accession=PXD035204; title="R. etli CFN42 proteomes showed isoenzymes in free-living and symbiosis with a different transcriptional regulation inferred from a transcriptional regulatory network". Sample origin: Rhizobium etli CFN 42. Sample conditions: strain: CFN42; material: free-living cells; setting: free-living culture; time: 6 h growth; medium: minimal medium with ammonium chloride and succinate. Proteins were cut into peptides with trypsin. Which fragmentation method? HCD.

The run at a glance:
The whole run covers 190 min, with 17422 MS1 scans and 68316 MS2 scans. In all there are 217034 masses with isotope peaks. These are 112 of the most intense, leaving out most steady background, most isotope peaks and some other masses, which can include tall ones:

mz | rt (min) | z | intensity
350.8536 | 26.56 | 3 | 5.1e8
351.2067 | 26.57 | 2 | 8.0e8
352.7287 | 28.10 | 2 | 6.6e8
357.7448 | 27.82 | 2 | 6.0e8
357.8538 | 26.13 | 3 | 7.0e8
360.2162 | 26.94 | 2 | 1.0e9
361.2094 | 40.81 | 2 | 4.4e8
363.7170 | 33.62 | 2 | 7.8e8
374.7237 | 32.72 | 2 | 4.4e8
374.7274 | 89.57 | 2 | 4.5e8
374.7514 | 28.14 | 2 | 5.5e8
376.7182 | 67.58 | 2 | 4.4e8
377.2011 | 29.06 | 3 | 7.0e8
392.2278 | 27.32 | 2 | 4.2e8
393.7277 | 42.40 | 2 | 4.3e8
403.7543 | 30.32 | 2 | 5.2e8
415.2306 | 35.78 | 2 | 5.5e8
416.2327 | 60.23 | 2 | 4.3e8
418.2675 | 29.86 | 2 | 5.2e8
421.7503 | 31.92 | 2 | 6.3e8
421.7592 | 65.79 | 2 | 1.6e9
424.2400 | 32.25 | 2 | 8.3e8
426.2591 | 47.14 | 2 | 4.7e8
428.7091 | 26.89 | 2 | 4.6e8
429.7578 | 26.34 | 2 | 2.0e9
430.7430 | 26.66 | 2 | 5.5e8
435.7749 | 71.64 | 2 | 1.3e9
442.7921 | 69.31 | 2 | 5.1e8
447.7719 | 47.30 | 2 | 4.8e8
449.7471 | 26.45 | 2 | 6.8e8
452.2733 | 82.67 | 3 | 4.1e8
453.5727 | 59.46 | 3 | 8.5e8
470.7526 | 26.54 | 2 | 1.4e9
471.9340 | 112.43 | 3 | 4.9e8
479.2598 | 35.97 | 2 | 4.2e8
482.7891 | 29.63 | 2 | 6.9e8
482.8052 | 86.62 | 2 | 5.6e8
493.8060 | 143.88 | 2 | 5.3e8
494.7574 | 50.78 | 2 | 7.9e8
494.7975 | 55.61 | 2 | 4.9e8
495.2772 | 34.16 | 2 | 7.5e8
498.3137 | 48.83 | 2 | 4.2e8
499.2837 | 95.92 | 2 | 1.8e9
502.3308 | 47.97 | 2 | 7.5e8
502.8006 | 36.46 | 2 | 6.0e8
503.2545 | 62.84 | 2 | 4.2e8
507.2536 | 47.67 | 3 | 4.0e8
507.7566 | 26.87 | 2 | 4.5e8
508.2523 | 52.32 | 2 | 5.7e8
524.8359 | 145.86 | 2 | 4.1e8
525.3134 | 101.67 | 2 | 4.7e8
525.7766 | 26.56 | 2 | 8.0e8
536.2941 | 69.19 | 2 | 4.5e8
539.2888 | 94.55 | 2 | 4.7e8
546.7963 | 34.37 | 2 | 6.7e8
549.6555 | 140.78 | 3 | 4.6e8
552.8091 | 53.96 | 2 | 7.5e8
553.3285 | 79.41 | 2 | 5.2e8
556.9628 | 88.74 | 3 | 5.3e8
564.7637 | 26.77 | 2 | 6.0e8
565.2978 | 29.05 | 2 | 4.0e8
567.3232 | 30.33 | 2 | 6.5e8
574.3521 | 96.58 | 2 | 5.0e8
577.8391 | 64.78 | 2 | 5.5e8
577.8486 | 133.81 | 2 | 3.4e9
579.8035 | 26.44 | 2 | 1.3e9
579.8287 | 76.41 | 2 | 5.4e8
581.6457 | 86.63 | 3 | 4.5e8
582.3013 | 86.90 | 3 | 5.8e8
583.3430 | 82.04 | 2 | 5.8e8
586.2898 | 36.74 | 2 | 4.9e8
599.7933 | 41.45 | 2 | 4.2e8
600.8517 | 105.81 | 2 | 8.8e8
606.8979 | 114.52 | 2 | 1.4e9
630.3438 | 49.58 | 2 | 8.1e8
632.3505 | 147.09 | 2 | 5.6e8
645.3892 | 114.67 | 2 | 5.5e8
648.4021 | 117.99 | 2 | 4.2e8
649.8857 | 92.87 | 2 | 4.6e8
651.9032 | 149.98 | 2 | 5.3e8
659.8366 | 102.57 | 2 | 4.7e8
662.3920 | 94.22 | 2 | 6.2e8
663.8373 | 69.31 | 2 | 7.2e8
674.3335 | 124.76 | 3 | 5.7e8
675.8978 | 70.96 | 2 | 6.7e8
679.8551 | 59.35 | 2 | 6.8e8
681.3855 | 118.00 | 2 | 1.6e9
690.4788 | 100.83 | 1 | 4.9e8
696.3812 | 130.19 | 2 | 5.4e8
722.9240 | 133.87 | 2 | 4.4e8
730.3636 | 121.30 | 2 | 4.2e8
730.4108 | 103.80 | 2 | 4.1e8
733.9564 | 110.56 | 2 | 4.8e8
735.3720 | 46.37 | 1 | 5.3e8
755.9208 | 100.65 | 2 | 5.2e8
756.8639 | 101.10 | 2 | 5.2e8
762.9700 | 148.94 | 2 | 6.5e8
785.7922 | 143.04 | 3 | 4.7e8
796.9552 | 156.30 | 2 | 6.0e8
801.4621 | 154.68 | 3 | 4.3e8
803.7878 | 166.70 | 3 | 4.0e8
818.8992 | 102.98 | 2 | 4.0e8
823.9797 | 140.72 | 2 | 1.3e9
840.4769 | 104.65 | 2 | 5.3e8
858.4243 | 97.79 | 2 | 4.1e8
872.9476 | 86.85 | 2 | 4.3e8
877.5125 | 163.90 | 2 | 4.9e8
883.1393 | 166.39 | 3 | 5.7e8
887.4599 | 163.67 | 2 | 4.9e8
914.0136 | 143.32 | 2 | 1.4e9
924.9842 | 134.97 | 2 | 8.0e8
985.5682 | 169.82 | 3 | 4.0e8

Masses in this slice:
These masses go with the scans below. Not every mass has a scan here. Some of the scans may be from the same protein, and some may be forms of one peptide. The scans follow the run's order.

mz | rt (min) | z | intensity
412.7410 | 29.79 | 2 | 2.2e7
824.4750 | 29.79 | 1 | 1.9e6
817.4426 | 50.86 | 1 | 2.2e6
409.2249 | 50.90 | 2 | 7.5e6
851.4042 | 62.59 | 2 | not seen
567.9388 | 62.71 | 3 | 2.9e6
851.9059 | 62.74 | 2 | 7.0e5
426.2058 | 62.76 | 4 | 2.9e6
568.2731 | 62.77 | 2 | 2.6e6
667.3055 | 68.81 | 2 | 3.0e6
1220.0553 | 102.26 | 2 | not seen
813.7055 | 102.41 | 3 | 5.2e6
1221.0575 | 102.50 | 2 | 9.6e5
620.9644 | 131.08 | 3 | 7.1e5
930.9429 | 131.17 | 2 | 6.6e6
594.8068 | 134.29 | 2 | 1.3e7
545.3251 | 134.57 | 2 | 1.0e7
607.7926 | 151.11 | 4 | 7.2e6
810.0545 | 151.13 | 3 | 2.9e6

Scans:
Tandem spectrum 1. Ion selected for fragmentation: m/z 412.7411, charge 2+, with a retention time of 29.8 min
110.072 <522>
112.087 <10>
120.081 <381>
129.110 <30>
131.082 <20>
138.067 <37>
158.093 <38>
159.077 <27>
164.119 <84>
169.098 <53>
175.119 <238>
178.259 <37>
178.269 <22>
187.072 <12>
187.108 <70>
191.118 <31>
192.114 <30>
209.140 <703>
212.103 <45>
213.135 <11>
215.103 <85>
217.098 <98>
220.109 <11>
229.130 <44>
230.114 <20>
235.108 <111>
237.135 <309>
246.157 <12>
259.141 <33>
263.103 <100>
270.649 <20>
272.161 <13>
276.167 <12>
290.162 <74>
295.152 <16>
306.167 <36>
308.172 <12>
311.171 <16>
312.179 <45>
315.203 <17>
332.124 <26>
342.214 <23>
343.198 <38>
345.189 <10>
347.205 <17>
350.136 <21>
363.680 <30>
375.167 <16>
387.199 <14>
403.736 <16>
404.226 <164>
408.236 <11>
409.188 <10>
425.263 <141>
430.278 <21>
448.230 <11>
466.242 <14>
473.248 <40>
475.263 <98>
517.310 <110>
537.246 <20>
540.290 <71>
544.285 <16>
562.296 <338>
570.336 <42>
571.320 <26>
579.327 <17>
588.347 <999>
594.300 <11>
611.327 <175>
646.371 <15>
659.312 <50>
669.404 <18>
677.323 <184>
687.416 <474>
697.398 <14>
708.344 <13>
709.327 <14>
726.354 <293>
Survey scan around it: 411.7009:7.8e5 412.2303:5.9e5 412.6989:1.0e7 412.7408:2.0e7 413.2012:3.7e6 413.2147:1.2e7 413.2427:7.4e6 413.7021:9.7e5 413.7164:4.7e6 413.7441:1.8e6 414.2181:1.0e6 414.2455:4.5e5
Best hit: HVASALAR
Match confidence: 99%
Marked peaks: Imm-H = 110.072, Imm-R-NH3 = 112.087, AS-CO internal = 131.082, y1-NH3 = 158.093, AS internal = 159.077, y1 = 175.119, a2 = 209.140, ASA-H2O internal = 212.103, y2-NH3 = 229.130, ASA internal = 230.114, b2 = 237.135, y2 = 246.157, SAL internal = 272.161, b3 = 308.172, y3-NH3 = 342.214, ASAL internal = 343.198, p-H2O++ = 403.736, p-NH3++ = 404.226, y4 = 430.278, b5-H2O = 448.230, b5 = 466.242, y5 = 517.310, y6-H2O = 570.336, y6-NH3 = 571.320, b6 = 579.327, y6 = 588.347, y7-H2O = 669.404, y7 = 687.416

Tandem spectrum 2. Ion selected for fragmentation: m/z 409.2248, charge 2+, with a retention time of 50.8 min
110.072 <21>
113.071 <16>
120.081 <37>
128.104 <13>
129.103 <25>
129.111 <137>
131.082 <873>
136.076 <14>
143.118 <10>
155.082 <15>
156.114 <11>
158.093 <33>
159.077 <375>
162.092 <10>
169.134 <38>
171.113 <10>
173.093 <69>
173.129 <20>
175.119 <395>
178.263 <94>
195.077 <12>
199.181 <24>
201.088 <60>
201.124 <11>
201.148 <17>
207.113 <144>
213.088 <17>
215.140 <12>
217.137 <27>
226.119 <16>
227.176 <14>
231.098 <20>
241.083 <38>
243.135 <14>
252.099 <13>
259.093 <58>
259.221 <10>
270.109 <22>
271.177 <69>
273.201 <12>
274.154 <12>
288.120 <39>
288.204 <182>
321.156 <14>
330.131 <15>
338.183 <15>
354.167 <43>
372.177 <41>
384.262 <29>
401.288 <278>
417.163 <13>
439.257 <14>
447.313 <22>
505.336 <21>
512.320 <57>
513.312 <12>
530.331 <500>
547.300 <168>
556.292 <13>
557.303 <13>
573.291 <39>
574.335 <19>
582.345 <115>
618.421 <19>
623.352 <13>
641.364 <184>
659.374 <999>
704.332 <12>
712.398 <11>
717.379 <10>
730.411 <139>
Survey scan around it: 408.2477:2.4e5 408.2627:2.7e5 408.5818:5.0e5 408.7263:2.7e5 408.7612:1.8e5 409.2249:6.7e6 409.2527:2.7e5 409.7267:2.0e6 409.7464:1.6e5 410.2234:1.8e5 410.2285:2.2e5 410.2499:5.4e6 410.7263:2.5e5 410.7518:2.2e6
Best hit: SAEELIR
Match confidence: 99%
Marked peaks: a2 = 131.082, y1-NH3 = 158.093, b2 = 159.077, AE-CO internal = 173.093, y1 = 175.119, LI-CO internal = 199.181, AE internal = 201.088, EL-CO internal = 215.140, LI internal = 227.176, EE-CO internal = 231.098, EE-H2O internal = 241.083, EL internal = 243.135, EE internal = 259.093, b3-H2O = 270.109, y2-NH3 = 271.177, b3 = 288.120, y2 = 288.204, AEE internal = 330.131, EEL-H2O internal = 354.167, EEL internal = 372.177, y3-NH3 = 384.262, y3 = 401.288, b4 = 417.163, y4-H2O = 512.320, y4 = 530.331, y5-H2O = 641.364, y5 = 659.374, y6-H2O = 712.398, y6 = 730.411

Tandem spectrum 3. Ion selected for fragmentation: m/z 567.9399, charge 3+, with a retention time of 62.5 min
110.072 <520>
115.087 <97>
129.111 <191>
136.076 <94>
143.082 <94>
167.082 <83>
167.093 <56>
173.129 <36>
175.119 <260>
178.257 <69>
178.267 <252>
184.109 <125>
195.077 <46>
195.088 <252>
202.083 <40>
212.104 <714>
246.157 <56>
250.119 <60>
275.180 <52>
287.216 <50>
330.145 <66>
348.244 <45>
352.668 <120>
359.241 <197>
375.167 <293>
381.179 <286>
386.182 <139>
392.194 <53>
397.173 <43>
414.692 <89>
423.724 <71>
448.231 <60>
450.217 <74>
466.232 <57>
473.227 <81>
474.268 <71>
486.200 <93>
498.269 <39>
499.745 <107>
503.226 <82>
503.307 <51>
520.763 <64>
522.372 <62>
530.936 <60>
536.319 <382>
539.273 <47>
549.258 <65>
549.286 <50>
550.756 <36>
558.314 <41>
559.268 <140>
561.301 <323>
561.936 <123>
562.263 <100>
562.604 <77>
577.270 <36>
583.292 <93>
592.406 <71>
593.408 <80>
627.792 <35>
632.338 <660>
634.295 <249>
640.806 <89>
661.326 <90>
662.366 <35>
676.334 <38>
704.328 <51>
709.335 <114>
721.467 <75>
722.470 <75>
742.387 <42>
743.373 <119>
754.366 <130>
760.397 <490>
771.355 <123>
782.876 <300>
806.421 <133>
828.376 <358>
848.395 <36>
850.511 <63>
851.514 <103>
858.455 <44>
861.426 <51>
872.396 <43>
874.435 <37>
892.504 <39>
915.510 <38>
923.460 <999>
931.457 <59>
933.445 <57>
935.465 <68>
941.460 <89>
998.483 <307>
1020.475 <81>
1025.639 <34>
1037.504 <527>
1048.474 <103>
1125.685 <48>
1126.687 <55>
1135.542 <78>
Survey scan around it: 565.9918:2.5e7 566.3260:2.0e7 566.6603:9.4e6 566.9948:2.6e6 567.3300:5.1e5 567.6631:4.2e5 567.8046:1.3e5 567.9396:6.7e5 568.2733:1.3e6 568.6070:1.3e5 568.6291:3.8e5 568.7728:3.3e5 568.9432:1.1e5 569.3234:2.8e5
Best hit: HGWSVHGIGHGEWSR
Match confidence: 99%
Marked peaks: Imm-H = 110.072, a2 = 167.093, y1 = 175.119, b2 = 195.088, b6++ = 352.668, b7++ = 381.179, y6++ = 386.182, y7++ = 414.692, y3 = 448.231, b9++ = 466.232, y9++ = 499.745, b5-H2O = 549.258, y4-H2O = 559.268, p-H2O+++ = 561.936, p-NH3+++ = 562.263, y4 = 577.270, b12++ = 627.792, y5 = 634.295, y12++ = 661.326, a6 = 676.334, b6 = 704.328, y13++ = 754.366, y6 = 771.355, y14++ = 782.876, y7 = 828.376, b8 = 874.435, b9 = 931.457, y8 = 941.460, y9 = 998.483, y10 = 1135.542

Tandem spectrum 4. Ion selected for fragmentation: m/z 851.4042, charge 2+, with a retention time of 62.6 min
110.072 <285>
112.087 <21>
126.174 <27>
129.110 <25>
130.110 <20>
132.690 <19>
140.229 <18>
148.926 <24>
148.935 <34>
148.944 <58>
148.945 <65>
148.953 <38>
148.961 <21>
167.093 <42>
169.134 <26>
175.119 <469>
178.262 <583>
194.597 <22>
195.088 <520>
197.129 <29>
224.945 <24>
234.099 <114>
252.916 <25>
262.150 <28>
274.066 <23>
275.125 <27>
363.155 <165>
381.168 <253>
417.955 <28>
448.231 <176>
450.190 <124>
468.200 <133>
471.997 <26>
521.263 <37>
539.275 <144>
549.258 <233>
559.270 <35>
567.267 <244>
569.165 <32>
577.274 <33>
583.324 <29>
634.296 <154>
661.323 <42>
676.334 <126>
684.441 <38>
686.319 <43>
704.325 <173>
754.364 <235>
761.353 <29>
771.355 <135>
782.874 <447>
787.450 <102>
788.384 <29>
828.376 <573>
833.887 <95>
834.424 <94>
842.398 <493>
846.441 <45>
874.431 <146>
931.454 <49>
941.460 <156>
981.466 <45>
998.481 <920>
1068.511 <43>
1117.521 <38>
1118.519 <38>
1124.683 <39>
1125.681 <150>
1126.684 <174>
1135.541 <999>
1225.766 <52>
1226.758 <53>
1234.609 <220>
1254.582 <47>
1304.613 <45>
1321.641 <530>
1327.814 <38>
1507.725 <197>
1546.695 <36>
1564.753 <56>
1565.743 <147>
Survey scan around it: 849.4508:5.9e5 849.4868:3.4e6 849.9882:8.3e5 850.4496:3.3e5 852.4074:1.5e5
Same neutral mass as scan 3, at another charge and at about the same time. Recurring here: scan 3's y6, y7, y8, y9, y10, y12++, y13++ and y14++.
Best hit: HGWSVHGIGHGEWSR
Match confidence: 99%
Marked peaks: Imm-H = 110.072, Imm-R-NH3 = 112.087, a2 = 167.093, y1 = 175.119, b2 = 195.088, y2 = 262.150, b3-H2O = 363.155, b3 = 381.168, y3 = 448.231, b4-H2O = 450.190, b4 = 468.200, a5 = 539.275, b5-H2O = 549.258, b5 = 567.267, y4 = 577.274, y5 = 634.296, y12++ = 661.323, a6 = 676.334, b6-H2O = 686.319, b6 = 704.325, y13++ = 754.364, b7 = 761.353, y6 = 771.355, y14++ = 782.874, y7 = 828.376, p-H2O++ = 842.398, a8 = 846.441, b8 = 874.431, b9 = 931.454, y8 = 941.460, y9 = 998.481, b10 = 1068.511, y10-H2O = 1117.521, y10-NH3 = 1118.519, y10 = 1135.541, y11 = 1234.609, b12 = 1254.582, y12-NH3 = 1304.613, y12 = 1321.641, y13 = 1507.725, y14 = 1564.753

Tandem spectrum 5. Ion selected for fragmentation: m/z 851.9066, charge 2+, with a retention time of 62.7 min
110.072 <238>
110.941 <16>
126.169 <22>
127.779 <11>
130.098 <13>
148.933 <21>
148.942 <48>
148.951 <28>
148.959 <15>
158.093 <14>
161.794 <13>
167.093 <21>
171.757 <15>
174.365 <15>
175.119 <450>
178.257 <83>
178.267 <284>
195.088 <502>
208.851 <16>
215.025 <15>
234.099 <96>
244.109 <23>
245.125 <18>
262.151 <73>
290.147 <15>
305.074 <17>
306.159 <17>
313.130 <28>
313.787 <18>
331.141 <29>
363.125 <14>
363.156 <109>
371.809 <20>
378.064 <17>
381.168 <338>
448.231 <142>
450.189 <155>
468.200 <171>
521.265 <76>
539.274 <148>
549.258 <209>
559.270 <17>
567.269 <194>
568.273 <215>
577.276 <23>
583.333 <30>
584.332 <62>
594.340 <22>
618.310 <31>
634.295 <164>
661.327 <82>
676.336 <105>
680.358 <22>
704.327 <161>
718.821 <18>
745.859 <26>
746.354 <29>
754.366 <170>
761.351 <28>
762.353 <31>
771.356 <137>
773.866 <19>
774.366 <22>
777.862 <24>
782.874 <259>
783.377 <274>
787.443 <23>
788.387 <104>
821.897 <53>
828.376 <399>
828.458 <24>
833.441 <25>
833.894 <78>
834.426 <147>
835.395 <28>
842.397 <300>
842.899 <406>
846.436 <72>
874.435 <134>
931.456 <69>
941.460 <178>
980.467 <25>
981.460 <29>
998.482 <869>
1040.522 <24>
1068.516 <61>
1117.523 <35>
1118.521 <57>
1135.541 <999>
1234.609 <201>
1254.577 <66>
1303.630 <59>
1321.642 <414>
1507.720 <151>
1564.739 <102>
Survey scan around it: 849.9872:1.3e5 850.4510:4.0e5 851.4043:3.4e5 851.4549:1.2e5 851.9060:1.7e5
Best hit: HGWSVHGIGHGEWSR picked at isotope +1
Match confidence: 99%
Marked peaks: Imm-H = 110.072, y1-NH3 = 158.093, a2 = 167.093, y1 = 175.119, b2 = 195.088, GW internal = 244.109, y2-NH3 = 245.125, y2 = 262.151, GWS-H2O internal = 313.130, GWS internal = 331.141, b3-H2O = 363.156, b3 = 381.168, y3 = 448.231, b4-H2O = 450.189, b4 = 468.200, a5 = 539.274, b5-H2O = 549.258, b5 = 567.269, y10++ = 568.273, y4 = 577.276, y5 = 634.295, y12++ = 661.327, a6 = 676.336, b6 = 704.327, y13++ = 754.366, b7 = 761.351, b7 13C = 762.353, y6 = 771.356, y14-H2O++ = 773.866, y14-NH3++ = 774.366, y14++ = 782.874, y14++ 13C = 783.377, y7 = 828.376, p-H2O++ = 842.397, p-NH3++ = 842.899, a8 = 846.436, b8 = 874.435, b9 = 931.456, y8 = 941.460, y9-H2O = 980.467, y9-NH3 = 981.460, y9 = 998.482, a10 = 1040.522, b10 = 1068.516, y10-H2O = 1117.523, y10-NH3 = 1118.521, y10 = 1135.541, y11 = 1234.609, b12 = 1254.577, y12-H2O = 1303.630, y12 = 1321.642, y13 = 1507.720, y14 = 1564.739

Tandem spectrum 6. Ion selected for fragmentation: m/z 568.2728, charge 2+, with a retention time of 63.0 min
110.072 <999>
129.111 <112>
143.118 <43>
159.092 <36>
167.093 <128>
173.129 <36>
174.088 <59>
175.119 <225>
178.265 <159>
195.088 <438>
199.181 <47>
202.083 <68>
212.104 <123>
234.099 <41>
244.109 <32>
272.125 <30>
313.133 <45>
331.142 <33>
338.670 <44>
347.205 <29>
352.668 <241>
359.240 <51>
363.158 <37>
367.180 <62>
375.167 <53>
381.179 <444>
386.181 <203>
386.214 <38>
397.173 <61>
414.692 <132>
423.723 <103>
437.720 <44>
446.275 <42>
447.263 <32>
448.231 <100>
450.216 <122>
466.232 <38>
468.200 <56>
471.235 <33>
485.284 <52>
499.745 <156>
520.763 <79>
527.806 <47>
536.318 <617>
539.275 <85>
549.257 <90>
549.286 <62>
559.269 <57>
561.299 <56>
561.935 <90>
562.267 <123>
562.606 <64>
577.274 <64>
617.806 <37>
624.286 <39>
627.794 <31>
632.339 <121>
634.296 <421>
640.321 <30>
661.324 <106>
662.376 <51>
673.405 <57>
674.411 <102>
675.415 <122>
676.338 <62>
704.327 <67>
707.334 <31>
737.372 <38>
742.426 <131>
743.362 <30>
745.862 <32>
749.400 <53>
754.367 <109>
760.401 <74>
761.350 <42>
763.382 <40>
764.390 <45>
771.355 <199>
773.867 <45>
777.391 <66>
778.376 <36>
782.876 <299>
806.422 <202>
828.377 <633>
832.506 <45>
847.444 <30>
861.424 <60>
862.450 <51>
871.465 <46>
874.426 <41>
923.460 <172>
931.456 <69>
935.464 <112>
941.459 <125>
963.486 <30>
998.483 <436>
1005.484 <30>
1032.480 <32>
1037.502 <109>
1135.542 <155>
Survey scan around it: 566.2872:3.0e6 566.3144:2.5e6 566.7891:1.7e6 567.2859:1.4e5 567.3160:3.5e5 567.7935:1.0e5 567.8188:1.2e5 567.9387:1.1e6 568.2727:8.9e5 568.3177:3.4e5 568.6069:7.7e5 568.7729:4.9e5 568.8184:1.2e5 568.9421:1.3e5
Relative to scan 4, the neutral mass is about 566.26 Da lighter. Recurring here: scan 4's y1, y3, y4, y5, y6, y7, y8 and y9. Moved by the same mass, divided by the ion's charge: that scan's y13++ to 471.235 (y8++ here), y14++ to 499.745 (y9++ here).
Best hit: HGIGHGEWSR
Match confidence: 99%
Marked peaks: Imm-H = 110.072, Imm-W = 159.092, a2 = 167.093, y1 = 175.119, b2 = 195.088, y6++ = 386.181, y7++ = 414.692, y3 = 448.231, y8++ = 471.235, y9++ = 499.745, y4 = 577.274, y5 = 634.296, y6 = 771.355, y7 = 828.377, y8 = 941.459, y9 = 998.483, p = 1135.542

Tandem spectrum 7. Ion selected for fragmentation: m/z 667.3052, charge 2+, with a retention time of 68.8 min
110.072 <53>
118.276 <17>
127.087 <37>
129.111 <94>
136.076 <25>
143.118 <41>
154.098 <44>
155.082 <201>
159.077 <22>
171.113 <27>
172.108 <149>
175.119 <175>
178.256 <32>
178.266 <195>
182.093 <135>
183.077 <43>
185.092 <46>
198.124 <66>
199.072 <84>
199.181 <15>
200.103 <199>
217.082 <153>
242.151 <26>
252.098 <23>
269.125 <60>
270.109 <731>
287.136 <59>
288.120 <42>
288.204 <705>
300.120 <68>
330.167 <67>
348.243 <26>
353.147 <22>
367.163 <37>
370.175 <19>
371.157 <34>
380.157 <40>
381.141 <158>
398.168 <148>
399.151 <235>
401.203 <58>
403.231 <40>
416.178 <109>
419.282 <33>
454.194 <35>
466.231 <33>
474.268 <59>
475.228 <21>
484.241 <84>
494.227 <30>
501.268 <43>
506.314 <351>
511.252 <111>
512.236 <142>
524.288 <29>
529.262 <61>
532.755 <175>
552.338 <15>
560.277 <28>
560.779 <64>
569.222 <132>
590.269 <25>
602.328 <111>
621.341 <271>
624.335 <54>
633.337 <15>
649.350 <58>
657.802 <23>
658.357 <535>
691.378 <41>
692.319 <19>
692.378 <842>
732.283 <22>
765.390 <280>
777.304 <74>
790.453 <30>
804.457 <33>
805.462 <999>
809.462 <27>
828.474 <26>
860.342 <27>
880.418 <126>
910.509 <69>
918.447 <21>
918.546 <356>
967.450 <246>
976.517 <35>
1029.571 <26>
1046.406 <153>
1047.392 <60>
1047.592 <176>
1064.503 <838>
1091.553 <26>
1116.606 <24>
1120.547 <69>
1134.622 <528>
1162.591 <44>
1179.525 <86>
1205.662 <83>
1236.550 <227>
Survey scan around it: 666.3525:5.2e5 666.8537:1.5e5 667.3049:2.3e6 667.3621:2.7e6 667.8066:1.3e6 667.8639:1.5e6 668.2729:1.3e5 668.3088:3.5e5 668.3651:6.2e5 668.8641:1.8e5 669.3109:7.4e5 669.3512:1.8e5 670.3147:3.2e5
Best hit: PGDPSDYQADIR
Match confidence: 99%
Marked peaks: a2 = 127.087, Imm-Y = 136.076, b2 = 155.082, y1 = 175.119, b3-H2O = 252.098, b3 = 270.109, y2 = 288.204, DPS internal = 300.120, b4 = 367.163, y3 = 403.231, b5 = 454.194, y4 = 474.268, y8-H2O++ = 475.228, y9++ = 532.755, b6 = 569.222, y10++ = 590.269, y5 = 602.328, b7 = 732.283, y6 = 765.390, b8 = 860.342, y7 = 880.418, y8 = 967.450, b10 = 1046.406, y9 = 1064.503, y10 = 1179.525, y11 = 1236.550

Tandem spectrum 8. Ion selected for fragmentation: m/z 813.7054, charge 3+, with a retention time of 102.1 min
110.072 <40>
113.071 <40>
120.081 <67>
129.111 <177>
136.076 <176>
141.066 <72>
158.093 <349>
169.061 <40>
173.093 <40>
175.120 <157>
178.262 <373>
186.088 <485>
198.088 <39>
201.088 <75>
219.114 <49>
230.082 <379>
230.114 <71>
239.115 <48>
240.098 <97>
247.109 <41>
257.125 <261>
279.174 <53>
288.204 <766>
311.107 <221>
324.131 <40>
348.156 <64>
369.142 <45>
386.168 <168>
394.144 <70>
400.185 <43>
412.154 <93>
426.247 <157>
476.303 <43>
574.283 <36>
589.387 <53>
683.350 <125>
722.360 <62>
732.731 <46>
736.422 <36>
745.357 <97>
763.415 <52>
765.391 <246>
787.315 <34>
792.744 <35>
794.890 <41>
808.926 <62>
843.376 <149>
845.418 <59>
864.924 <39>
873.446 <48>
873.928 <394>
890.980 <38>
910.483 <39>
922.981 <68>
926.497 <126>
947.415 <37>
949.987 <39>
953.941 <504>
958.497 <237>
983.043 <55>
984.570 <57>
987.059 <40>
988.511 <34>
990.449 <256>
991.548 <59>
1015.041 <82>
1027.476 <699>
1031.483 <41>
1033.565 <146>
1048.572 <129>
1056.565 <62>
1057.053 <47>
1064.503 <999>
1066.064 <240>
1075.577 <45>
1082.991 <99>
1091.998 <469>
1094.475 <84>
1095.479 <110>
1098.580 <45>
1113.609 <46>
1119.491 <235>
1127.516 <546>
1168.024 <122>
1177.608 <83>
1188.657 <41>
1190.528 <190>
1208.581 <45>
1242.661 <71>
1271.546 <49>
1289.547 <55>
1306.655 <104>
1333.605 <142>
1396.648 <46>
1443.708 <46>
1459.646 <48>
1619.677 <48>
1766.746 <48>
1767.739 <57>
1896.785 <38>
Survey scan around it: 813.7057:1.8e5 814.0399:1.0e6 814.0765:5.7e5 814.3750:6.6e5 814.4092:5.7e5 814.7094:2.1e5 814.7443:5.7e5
Compared with scan 7, this peptide measures about 1105.50 Da heavier. Recurring here: scan 7's y1, y2, y6 and y9.
Best hit: NAAEFC[+57.0215]GTVRPGDPSDYQADIR
Match confidence: 99%
Marked peaks: Imm-F = 120.081, Imm-Y = 136.076, a2 = 158.093, b2-NH3 = 169.061, AE-CO internal = 173.093, y1 = 175.120, b2 = 186.088, AE internal = 201.088, b3-H2O = 239.115, b3-NH3 = 240.098, b3 = 257.125, y2 = 288.204, AEF internal = 348.156, b4-NH3 = 369.142, b4 = 386.168, y13++ = 745.357, y6 = 765.391, y14++ = 794.890, y15++ = 845.418, y16-H2O++ = 864.924, y16++ = 873.928, y17++ = 953.941, y18++ = 1027.476, y9 = 1064.503, y19-H2O++ = 1082.991, y19++ = 1091.998, y20++ = 1127.516, y12 = 1333.605

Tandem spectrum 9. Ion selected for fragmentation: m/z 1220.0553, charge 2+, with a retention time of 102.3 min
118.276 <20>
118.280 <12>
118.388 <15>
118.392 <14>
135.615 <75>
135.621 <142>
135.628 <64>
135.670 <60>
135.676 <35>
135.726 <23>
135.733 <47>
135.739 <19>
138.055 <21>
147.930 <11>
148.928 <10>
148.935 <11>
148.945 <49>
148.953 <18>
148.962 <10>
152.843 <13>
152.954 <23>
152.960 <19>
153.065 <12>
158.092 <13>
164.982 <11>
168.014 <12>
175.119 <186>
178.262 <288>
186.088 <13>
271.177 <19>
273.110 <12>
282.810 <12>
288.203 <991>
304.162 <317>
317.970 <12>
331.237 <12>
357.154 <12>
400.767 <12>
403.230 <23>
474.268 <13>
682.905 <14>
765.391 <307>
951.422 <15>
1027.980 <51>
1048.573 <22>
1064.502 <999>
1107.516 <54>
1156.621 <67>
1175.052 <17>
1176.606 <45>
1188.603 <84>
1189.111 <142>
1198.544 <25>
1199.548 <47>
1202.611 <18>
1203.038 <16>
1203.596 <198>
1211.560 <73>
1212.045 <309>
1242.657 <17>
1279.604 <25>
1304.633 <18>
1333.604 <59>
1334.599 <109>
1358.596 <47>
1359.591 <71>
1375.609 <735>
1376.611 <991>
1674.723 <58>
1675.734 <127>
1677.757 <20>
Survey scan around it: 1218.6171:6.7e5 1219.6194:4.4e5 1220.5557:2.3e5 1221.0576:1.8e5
The same neutral mass as scan 8, in a different charge state and at about the same time. Recurring here: that scan's b2, y1, y2, y6, y9 and y12.
Best hit: NAAEFC[+57.0215]GTVRPGDPSDYQADIR
Match confidence: 90%
Marked peaks: a2 = 158.092, y1 = 175.119, b2 = 186.088, y2-NH3 = 271.177, y2 = 288.203, y3 = 403.230, y4 = 474.268, y6 = 765.391, y9 = 1064.502, y12 = 1333.604, b13 = 1375.609, b13 13C = 1376.611, b16 = 1674.723

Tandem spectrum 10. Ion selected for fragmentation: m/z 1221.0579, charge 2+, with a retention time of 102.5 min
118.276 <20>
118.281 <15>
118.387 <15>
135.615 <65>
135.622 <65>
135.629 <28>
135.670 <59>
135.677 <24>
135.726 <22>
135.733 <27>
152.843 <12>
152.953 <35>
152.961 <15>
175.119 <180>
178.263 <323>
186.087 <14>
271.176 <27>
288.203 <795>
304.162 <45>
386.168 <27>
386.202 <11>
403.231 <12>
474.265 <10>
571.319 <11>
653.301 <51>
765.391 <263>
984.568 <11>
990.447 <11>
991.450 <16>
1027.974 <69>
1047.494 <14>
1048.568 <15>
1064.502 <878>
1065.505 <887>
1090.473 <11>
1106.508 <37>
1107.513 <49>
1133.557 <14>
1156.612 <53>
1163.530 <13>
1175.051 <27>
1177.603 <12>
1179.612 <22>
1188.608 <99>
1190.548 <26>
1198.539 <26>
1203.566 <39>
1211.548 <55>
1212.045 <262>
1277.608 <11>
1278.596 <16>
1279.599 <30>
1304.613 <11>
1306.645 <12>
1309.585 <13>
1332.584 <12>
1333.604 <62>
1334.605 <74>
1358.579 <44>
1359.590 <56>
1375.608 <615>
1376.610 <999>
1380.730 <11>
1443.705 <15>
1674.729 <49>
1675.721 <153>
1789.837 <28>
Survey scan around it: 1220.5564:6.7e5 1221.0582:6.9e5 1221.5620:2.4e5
Best hit: NAAEFC[+57.0215]GTVRPGDPSDYQADIR picked at isotope +2
Match confidence: 90%
Marked peaks: y1 = 175.119, b2 = 186.087, y2-NH3 = 271.176, y2 = 288.203, b4 = 386.168, y3-NH3 = 386.202, y3 = 403.231, y4 = 474.265, y6 = 765.391, y9 = 1064.502, y9 13C = 1065.505, b10 = 1106.508, b10 13C = 1107.513, b11 = 1203.566, p-NH3++ = 1211.548, p-NH3++ 13C = 1212.045, y12 = 1333.604, y12 13C = 1334.605, b13-NH3 = 1358.579, b13-NH3 13C = 1359.590, b13 = 1375.608, b13 13C = 1376.610, b16 = 1674.729, b16 13C = 1675.721

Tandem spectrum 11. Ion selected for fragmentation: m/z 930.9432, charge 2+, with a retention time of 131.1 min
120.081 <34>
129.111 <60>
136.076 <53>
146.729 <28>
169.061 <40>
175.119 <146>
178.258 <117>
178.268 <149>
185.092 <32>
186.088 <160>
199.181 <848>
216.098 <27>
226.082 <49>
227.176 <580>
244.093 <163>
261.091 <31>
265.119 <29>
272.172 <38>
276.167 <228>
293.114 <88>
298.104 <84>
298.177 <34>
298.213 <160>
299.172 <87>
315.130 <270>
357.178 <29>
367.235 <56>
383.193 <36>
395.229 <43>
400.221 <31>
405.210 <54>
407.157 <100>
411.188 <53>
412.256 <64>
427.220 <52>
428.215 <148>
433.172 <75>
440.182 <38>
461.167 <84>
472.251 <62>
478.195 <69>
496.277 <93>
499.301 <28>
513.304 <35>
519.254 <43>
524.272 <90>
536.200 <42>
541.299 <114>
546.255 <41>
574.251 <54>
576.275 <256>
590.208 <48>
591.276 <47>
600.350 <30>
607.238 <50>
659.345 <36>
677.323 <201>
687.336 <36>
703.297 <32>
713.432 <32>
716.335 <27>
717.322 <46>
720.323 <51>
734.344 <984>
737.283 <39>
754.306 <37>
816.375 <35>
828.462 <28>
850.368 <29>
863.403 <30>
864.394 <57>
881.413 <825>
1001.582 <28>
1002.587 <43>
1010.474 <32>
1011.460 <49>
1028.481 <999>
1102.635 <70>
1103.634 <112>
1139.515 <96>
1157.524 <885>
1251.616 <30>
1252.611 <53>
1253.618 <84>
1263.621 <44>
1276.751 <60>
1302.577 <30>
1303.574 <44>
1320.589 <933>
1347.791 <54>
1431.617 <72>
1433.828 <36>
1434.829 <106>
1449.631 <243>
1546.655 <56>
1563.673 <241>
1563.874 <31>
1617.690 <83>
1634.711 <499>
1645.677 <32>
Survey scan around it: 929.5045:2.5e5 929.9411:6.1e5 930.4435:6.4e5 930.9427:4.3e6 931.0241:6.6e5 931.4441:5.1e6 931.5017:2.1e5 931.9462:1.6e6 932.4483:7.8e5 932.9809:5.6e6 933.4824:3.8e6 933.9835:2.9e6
Best hit: IIANEYEFFGTGNETR
Match confidence: 99%
Marked peaks: Imm-F = 120.081, Imm-Y = 136.076, y1 = 175.119, AN internal = 186.088, a2 = 199.181, GTG internal = 216.098, NE-H2O internal = 226.082, b2 = 227.176, NE internal = 244.093, EY-CO internal = 265.119, y2 = 276.167, EY internal = 293.114, b3 = 298.213, IAN internal = 299.172, ANE internal = 315.130, b4-NH3 = 395.229, y3 = 405.210, NEY internal = 407.157, b4 = 412.256, IANE internal = 428.215, YEF internal = 440.182, ANEY internal = 478.195, a5 = 513.304, y4 = 519.254, b5-NH3 = 524.272, NEYE internal = 536.200, b5 = 541.299, y5 = 576.275, y6 = 677.323, b6-NH3 = 687.336, y7-H2O = 716.335, y7-NH3 = 717.322, y7 = 734.344, b7-NH3 = 816.375, y8-H2O = 863.403, y8-NH3 = 864.394, y8 = 881.413, y9-H2O = 1010.474, y9-NH3 = 1011.460, y9 = 1028.481, y10-H2O = 1139.515, y10 = 1157.524, y11-H2O = 1302.577, y11-H2O 13C = 1303.574, y11 = 1320.589, y12-H2O = 1431.617, y12 = 1449.631, y13-NH3 = 1546.655, y13 = 1563.673, y14-NH3 = 1617.690, y14 = 1634.711

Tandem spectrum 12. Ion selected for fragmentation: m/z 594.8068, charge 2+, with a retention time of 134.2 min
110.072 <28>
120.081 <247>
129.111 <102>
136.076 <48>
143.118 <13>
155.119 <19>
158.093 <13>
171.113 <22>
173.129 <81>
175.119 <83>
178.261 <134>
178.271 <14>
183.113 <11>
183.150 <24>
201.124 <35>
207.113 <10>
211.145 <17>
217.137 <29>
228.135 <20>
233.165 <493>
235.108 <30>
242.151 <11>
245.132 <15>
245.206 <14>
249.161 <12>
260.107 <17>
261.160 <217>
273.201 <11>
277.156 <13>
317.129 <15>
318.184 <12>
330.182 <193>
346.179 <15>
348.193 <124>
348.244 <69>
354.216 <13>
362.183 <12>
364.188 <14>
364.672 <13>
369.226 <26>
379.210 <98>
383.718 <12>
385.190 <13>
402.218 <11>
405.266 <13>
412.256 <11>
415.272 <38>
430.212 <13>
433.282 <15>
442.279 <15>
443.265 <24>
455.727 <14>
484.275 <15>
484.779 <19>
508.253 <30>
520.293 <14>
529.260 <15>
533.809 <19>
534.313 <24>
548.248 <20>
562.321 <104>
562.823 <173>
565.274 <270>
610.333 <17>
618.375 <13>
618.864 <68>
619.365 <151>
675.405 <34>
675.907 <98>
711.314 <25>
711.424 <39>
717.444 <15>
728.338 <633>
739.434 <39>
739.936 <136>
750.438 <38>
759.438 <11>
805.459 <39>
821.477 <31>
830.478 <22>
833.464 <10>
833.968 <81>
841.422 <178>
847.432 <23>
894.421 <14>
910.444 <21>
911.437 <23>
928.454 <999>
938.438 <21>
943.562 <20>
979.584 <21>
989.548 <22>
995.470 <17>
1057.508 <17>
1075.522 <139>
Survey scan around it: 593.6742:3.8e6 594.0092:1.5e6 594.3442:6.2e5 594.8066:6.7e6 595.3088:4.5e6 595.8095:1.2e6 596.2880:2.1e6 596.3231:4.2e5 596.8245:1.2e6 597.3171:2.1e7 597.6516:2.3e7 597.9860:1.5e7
Best hit: LFSIYGEGFR
Match confidence: 99%
Marked peaks: Imm-F = 120.081, Imm-Y = 136.076, y1-NH3 = 158.093, SI-CO internal = 173.129, y1 = 175.119, SI-H2O internal = 183.113, SI internal = 201.124, FS-CO internal = 207.113, a2 = 233.165, FS internal = 235.108, IY-CO internal = 249.161, b2 = 261.160, IY internal = 277.156, b3-H2O = 330.182, SIY-H2O internal = 346.179, b3 = 348.193, y3-NH3 = 362.183, SIY internal = 364.188, y6++ = 364.672, y3 = 379.210, b4-H2O = 443.265, y8-H2O++ = 455.727, y4 = 508.253, y9-H2O++ = 529.260, y5-NH3 = 548.248, y5 = 565.274, y6-NH3 = 711.314, y6 = 728.338, y7 = 841.422, y8-H2O = 910.444, y8 = 928.454, y9-H2O = 1057.508, y9 = 1075.522

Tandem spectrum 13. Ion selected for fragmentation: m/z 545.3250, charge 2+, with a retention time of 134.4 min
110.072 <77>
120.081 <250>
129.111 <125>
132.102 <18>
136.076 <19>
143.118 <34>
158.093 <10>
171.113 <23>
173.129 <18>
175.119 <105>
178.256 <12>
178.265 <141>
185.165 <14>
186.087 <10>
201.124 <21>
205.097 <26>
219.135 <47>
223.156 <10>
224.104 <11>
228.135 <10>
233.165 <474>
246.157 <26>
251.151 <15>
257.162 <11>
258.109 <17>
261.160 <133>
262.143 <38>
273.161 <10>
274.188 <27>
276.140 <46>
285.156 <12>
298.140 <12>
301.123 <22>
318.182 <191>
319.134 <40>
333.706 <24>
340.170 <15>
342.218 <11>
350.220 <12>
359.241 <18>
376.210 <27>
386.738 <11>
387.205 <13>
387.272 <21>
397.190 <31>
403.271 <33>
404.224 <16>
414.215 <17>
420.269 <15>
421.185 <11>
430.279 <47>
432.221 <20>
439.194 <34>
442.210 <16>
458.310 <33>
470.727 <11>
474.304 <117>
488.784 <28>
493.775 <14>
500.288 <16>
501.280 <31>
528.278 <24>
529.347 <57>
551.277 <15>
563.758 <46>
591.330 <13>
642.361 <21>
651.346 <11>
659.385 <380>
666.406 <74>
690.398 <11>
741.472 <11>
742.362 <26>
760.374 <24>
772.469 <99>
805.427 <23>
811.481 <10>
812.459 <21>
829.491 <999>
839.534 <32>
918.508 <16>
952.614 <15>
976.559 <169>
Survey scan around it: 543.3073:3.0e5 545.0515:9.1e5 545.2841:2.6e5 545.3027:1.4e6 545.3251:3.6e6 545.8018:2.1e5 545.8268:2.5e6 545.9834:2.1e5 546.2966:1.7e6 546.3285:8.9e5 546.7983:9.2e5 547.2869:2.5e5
Best hit: LFGLNASIVR
Match confidence: 99%
Marked peaks: Imm-F = 120.081, GL-CO internal = 143.118, y1-NH3 = 158.093, GL internal = 171.113, SI-CO internal = 173.129, y1 = 175.119, NA internal = 186.087, SI internal = 201.124, FG internal = 205.097, LN internal = 228.135, a2 = 233.165, y2-NH3 = 257.162, b2 = 261.160, y2 = 274.188, GLN internal = 285.156, b3 = 318.182, y7++ = 386.738, y3 = 387.272, y4 = 474.304, y9++ = 488.784, b5-NH3 = 528.278, y6-NH3 = 642.361, y6 = 659.385, y7 = 772.469, y8-H2O = 811.481, y8-NH3 = 812.459, y8 = 829.491, y9 = 976.559

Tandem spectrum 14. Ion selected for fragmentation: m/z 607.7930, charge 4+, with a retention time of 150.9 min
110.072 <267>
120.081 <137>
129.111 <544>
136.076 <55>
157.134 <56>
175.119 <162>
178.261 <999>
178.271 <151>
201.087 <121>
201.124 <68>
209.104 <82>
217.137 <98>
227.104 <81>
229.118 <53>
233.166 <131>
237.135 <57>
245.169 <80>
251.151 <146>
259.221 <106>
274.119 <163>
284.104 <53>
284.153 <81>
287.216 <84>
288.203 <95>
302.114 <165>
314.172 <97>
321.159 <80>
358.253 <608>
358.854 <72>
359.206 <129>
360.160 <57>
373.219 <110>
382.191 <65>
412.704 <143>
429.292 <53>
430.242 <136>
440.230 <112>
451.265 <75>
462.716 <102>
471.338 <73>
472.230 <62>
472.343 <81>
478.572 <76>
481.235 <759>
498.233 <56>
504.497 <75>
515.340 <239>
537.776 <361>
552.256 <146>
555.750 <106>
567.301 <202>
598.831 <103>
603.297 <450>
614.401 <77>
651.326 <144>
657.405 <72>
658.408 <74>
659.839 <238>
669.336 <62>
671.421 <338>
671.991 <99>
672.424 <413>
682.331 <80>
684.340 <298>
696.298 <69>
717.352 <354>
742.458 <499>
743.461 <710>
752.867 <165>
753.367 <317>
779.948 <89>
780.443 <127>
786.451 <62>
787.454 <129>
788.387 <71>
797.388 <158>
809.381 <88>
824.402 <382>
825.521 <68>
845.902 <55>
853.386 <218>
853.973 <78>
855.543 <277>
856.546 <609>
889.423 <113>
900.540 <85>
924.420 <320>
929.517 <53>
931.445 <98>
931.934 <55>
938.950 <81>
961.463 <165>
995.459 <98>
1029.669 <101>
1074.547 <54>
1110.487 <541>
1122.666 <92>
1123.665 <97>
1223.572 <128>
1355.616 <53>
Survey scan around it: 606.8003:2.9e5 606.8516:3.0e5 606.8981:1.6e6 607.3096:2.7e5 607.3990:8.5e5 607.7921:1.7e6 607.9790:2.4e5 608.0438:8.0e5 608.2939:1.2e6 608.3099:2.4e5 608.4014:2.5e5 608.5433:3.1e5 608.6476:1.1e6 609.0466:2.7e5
Best hit: DWLHVSDAADLMIHAADHASPR
Match confidence: 99%
Marked peaks: Imm-H = 110.072, y1 = 175.119, DL-CO internal = 201.124, HA internal = 209.104, DL internal = 229.118, HV internal = 237.135, LH internal = 251.151, a2 = 274.119, b2-H2O = 284.104, y5++ = 284.153, b2 = 302.114, y9+++ = 321.159, y10+++ = 358.854, y3 = 359.206, DLM internal = 360.160, MIH internal = 382.191, y8++ = 412.704, y4 = 430.242, y12+++ = 440.230, b8++ = 462.716, y9-H2O++ = 472.230, y13+++ = 478.572, y9++ = 481.235, b9++ = 498.233, y10++ = 537.776, b4 = 552.256, b10++ = 555.750, y5 = 567.301, y11++ = 603.297, b5 = 651.326, y12++ = 659.839, y19+++ = 671.991, y6 = 682.331, y13++ = 717.352, y14++ = 752.867, y7 = 753.367, y15++ = 788.387, y8 = 824.402, y16++ = 845.902, b7 = 853.386, y17++ = 889.423, b8 = 924.420, y18++ = 938.950, y9 = 961.463, b9 = 995.459, y10 = 1074.547, b10 = 1110.487, b11 = 1223.572

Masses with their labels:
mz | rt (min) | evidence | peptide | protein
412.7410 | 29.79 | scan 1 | HVASALAR | Probable nucleoside-diphosphate-sugar epimerase protein (Q2KC62)
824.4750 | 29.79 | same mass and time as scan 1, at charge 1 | HVASALAR | Probable nucleoside-diphosphate-sugar epimerase protein (Q2KC62)
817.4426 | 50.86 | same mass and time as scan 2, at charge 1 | SAEELIR | Probable nucleoside-diphosphate-sugar epimerase protein (Q2KC62)
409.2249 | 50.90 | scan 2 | SAEELIR | Probable nucleoside-diphosphate-sugar epimerase protein (Q2KC62)
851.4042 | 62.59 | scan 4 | HGWSVHGIGHGEWSR | Probable nucleoside-diphosphate-sugar epimerase protein (Q2KC62)
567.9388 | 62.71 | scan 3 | HGWSVHGIGHGEWSR | Probable nucleoside-diphosphate-sugar epimerase protein (Q2KC62)
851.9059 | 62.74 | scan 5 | HGWSVHGIGHGEWSR picked at isotope +1 | Probable nucleoside-diphosphate-sugar epimerase protein (Q2KC62)
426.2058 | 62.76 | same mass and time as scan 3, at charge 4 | HGWSVHGIGHGEWSR | Probable nucleoside-diphosphate-sugar epimerase protein (Q2KC62)
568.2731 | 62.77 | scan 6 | HGIGHGEWSR | Probable nucleoside-diphosphate-sugar epimerase protein (Q2KC62)
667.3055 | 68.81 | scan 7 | PGDPSDYQADIR | Probable nucleoside-diphosphate-sugar epimerase protein (Q2KC62)
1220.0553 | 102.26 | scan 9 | NAAEFC[+57.0215]GTVRPGDPSDYQADIR | Probable nucleoside-diphosphate-sugar epimerase protein (Q2KC62)
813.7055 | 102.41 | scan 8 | NAAEFC[+57.0215]GTVRPGDPSDYQADIR | Probable nucleoside-diphosphate-sugar epimerase protein (Q2KC62)
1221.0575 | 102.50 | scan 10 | NAAEFC[+57.0215]GTVRPGDPSDYQADIR picked at isotope +2 | Probable nucleoside-diphosphate-sugar epimerase protein (Q2KC62)
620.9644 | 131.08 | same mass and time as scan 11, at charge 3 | IIANEYEFFGTGNETR | Probable nucleoside-diphosphate-sugar epimerase protein (Q2KC62)
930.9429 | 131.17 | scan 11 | IIANEYEFFGTGNETR | Probable nucleoside-diphosphate-sugar epimerase protein (Q2KC62)
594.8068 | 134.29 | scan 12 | LFSIYGEGFR | Probable nucleoside-diphosphate-sugar epimerase protein (Q2KC62)
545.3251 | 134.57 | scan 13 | LFGLNASIVR | Probable nucleoside-diphosphate-sugar epimerase protein (Q2KC62)
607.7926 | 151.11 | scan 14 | DWLHVSDAADLMIHAADHASPR | Probable nucleoside-diphosphate-sugar epimerase protein (Q2KC62)
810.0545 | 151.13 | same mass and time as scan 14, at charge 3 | DWLHVSDAADLMIHAADHASPR | Probable nucleoside-diphosphate-sugar epimerase protein (Q2KC62)

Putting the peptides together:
- Scans 1, 2, 3, 4, 5, 6, 7, 8, 9, 10, 11, 12, 13 and 14: 10 peptides of Probable nucleoside-diphosphate-sugar epimerase protein (RHE_CH00760, Q2KC62). These scans cover residues 12-34, 143-149, 154-173, 184-221 and 250-271 of its 302 residues.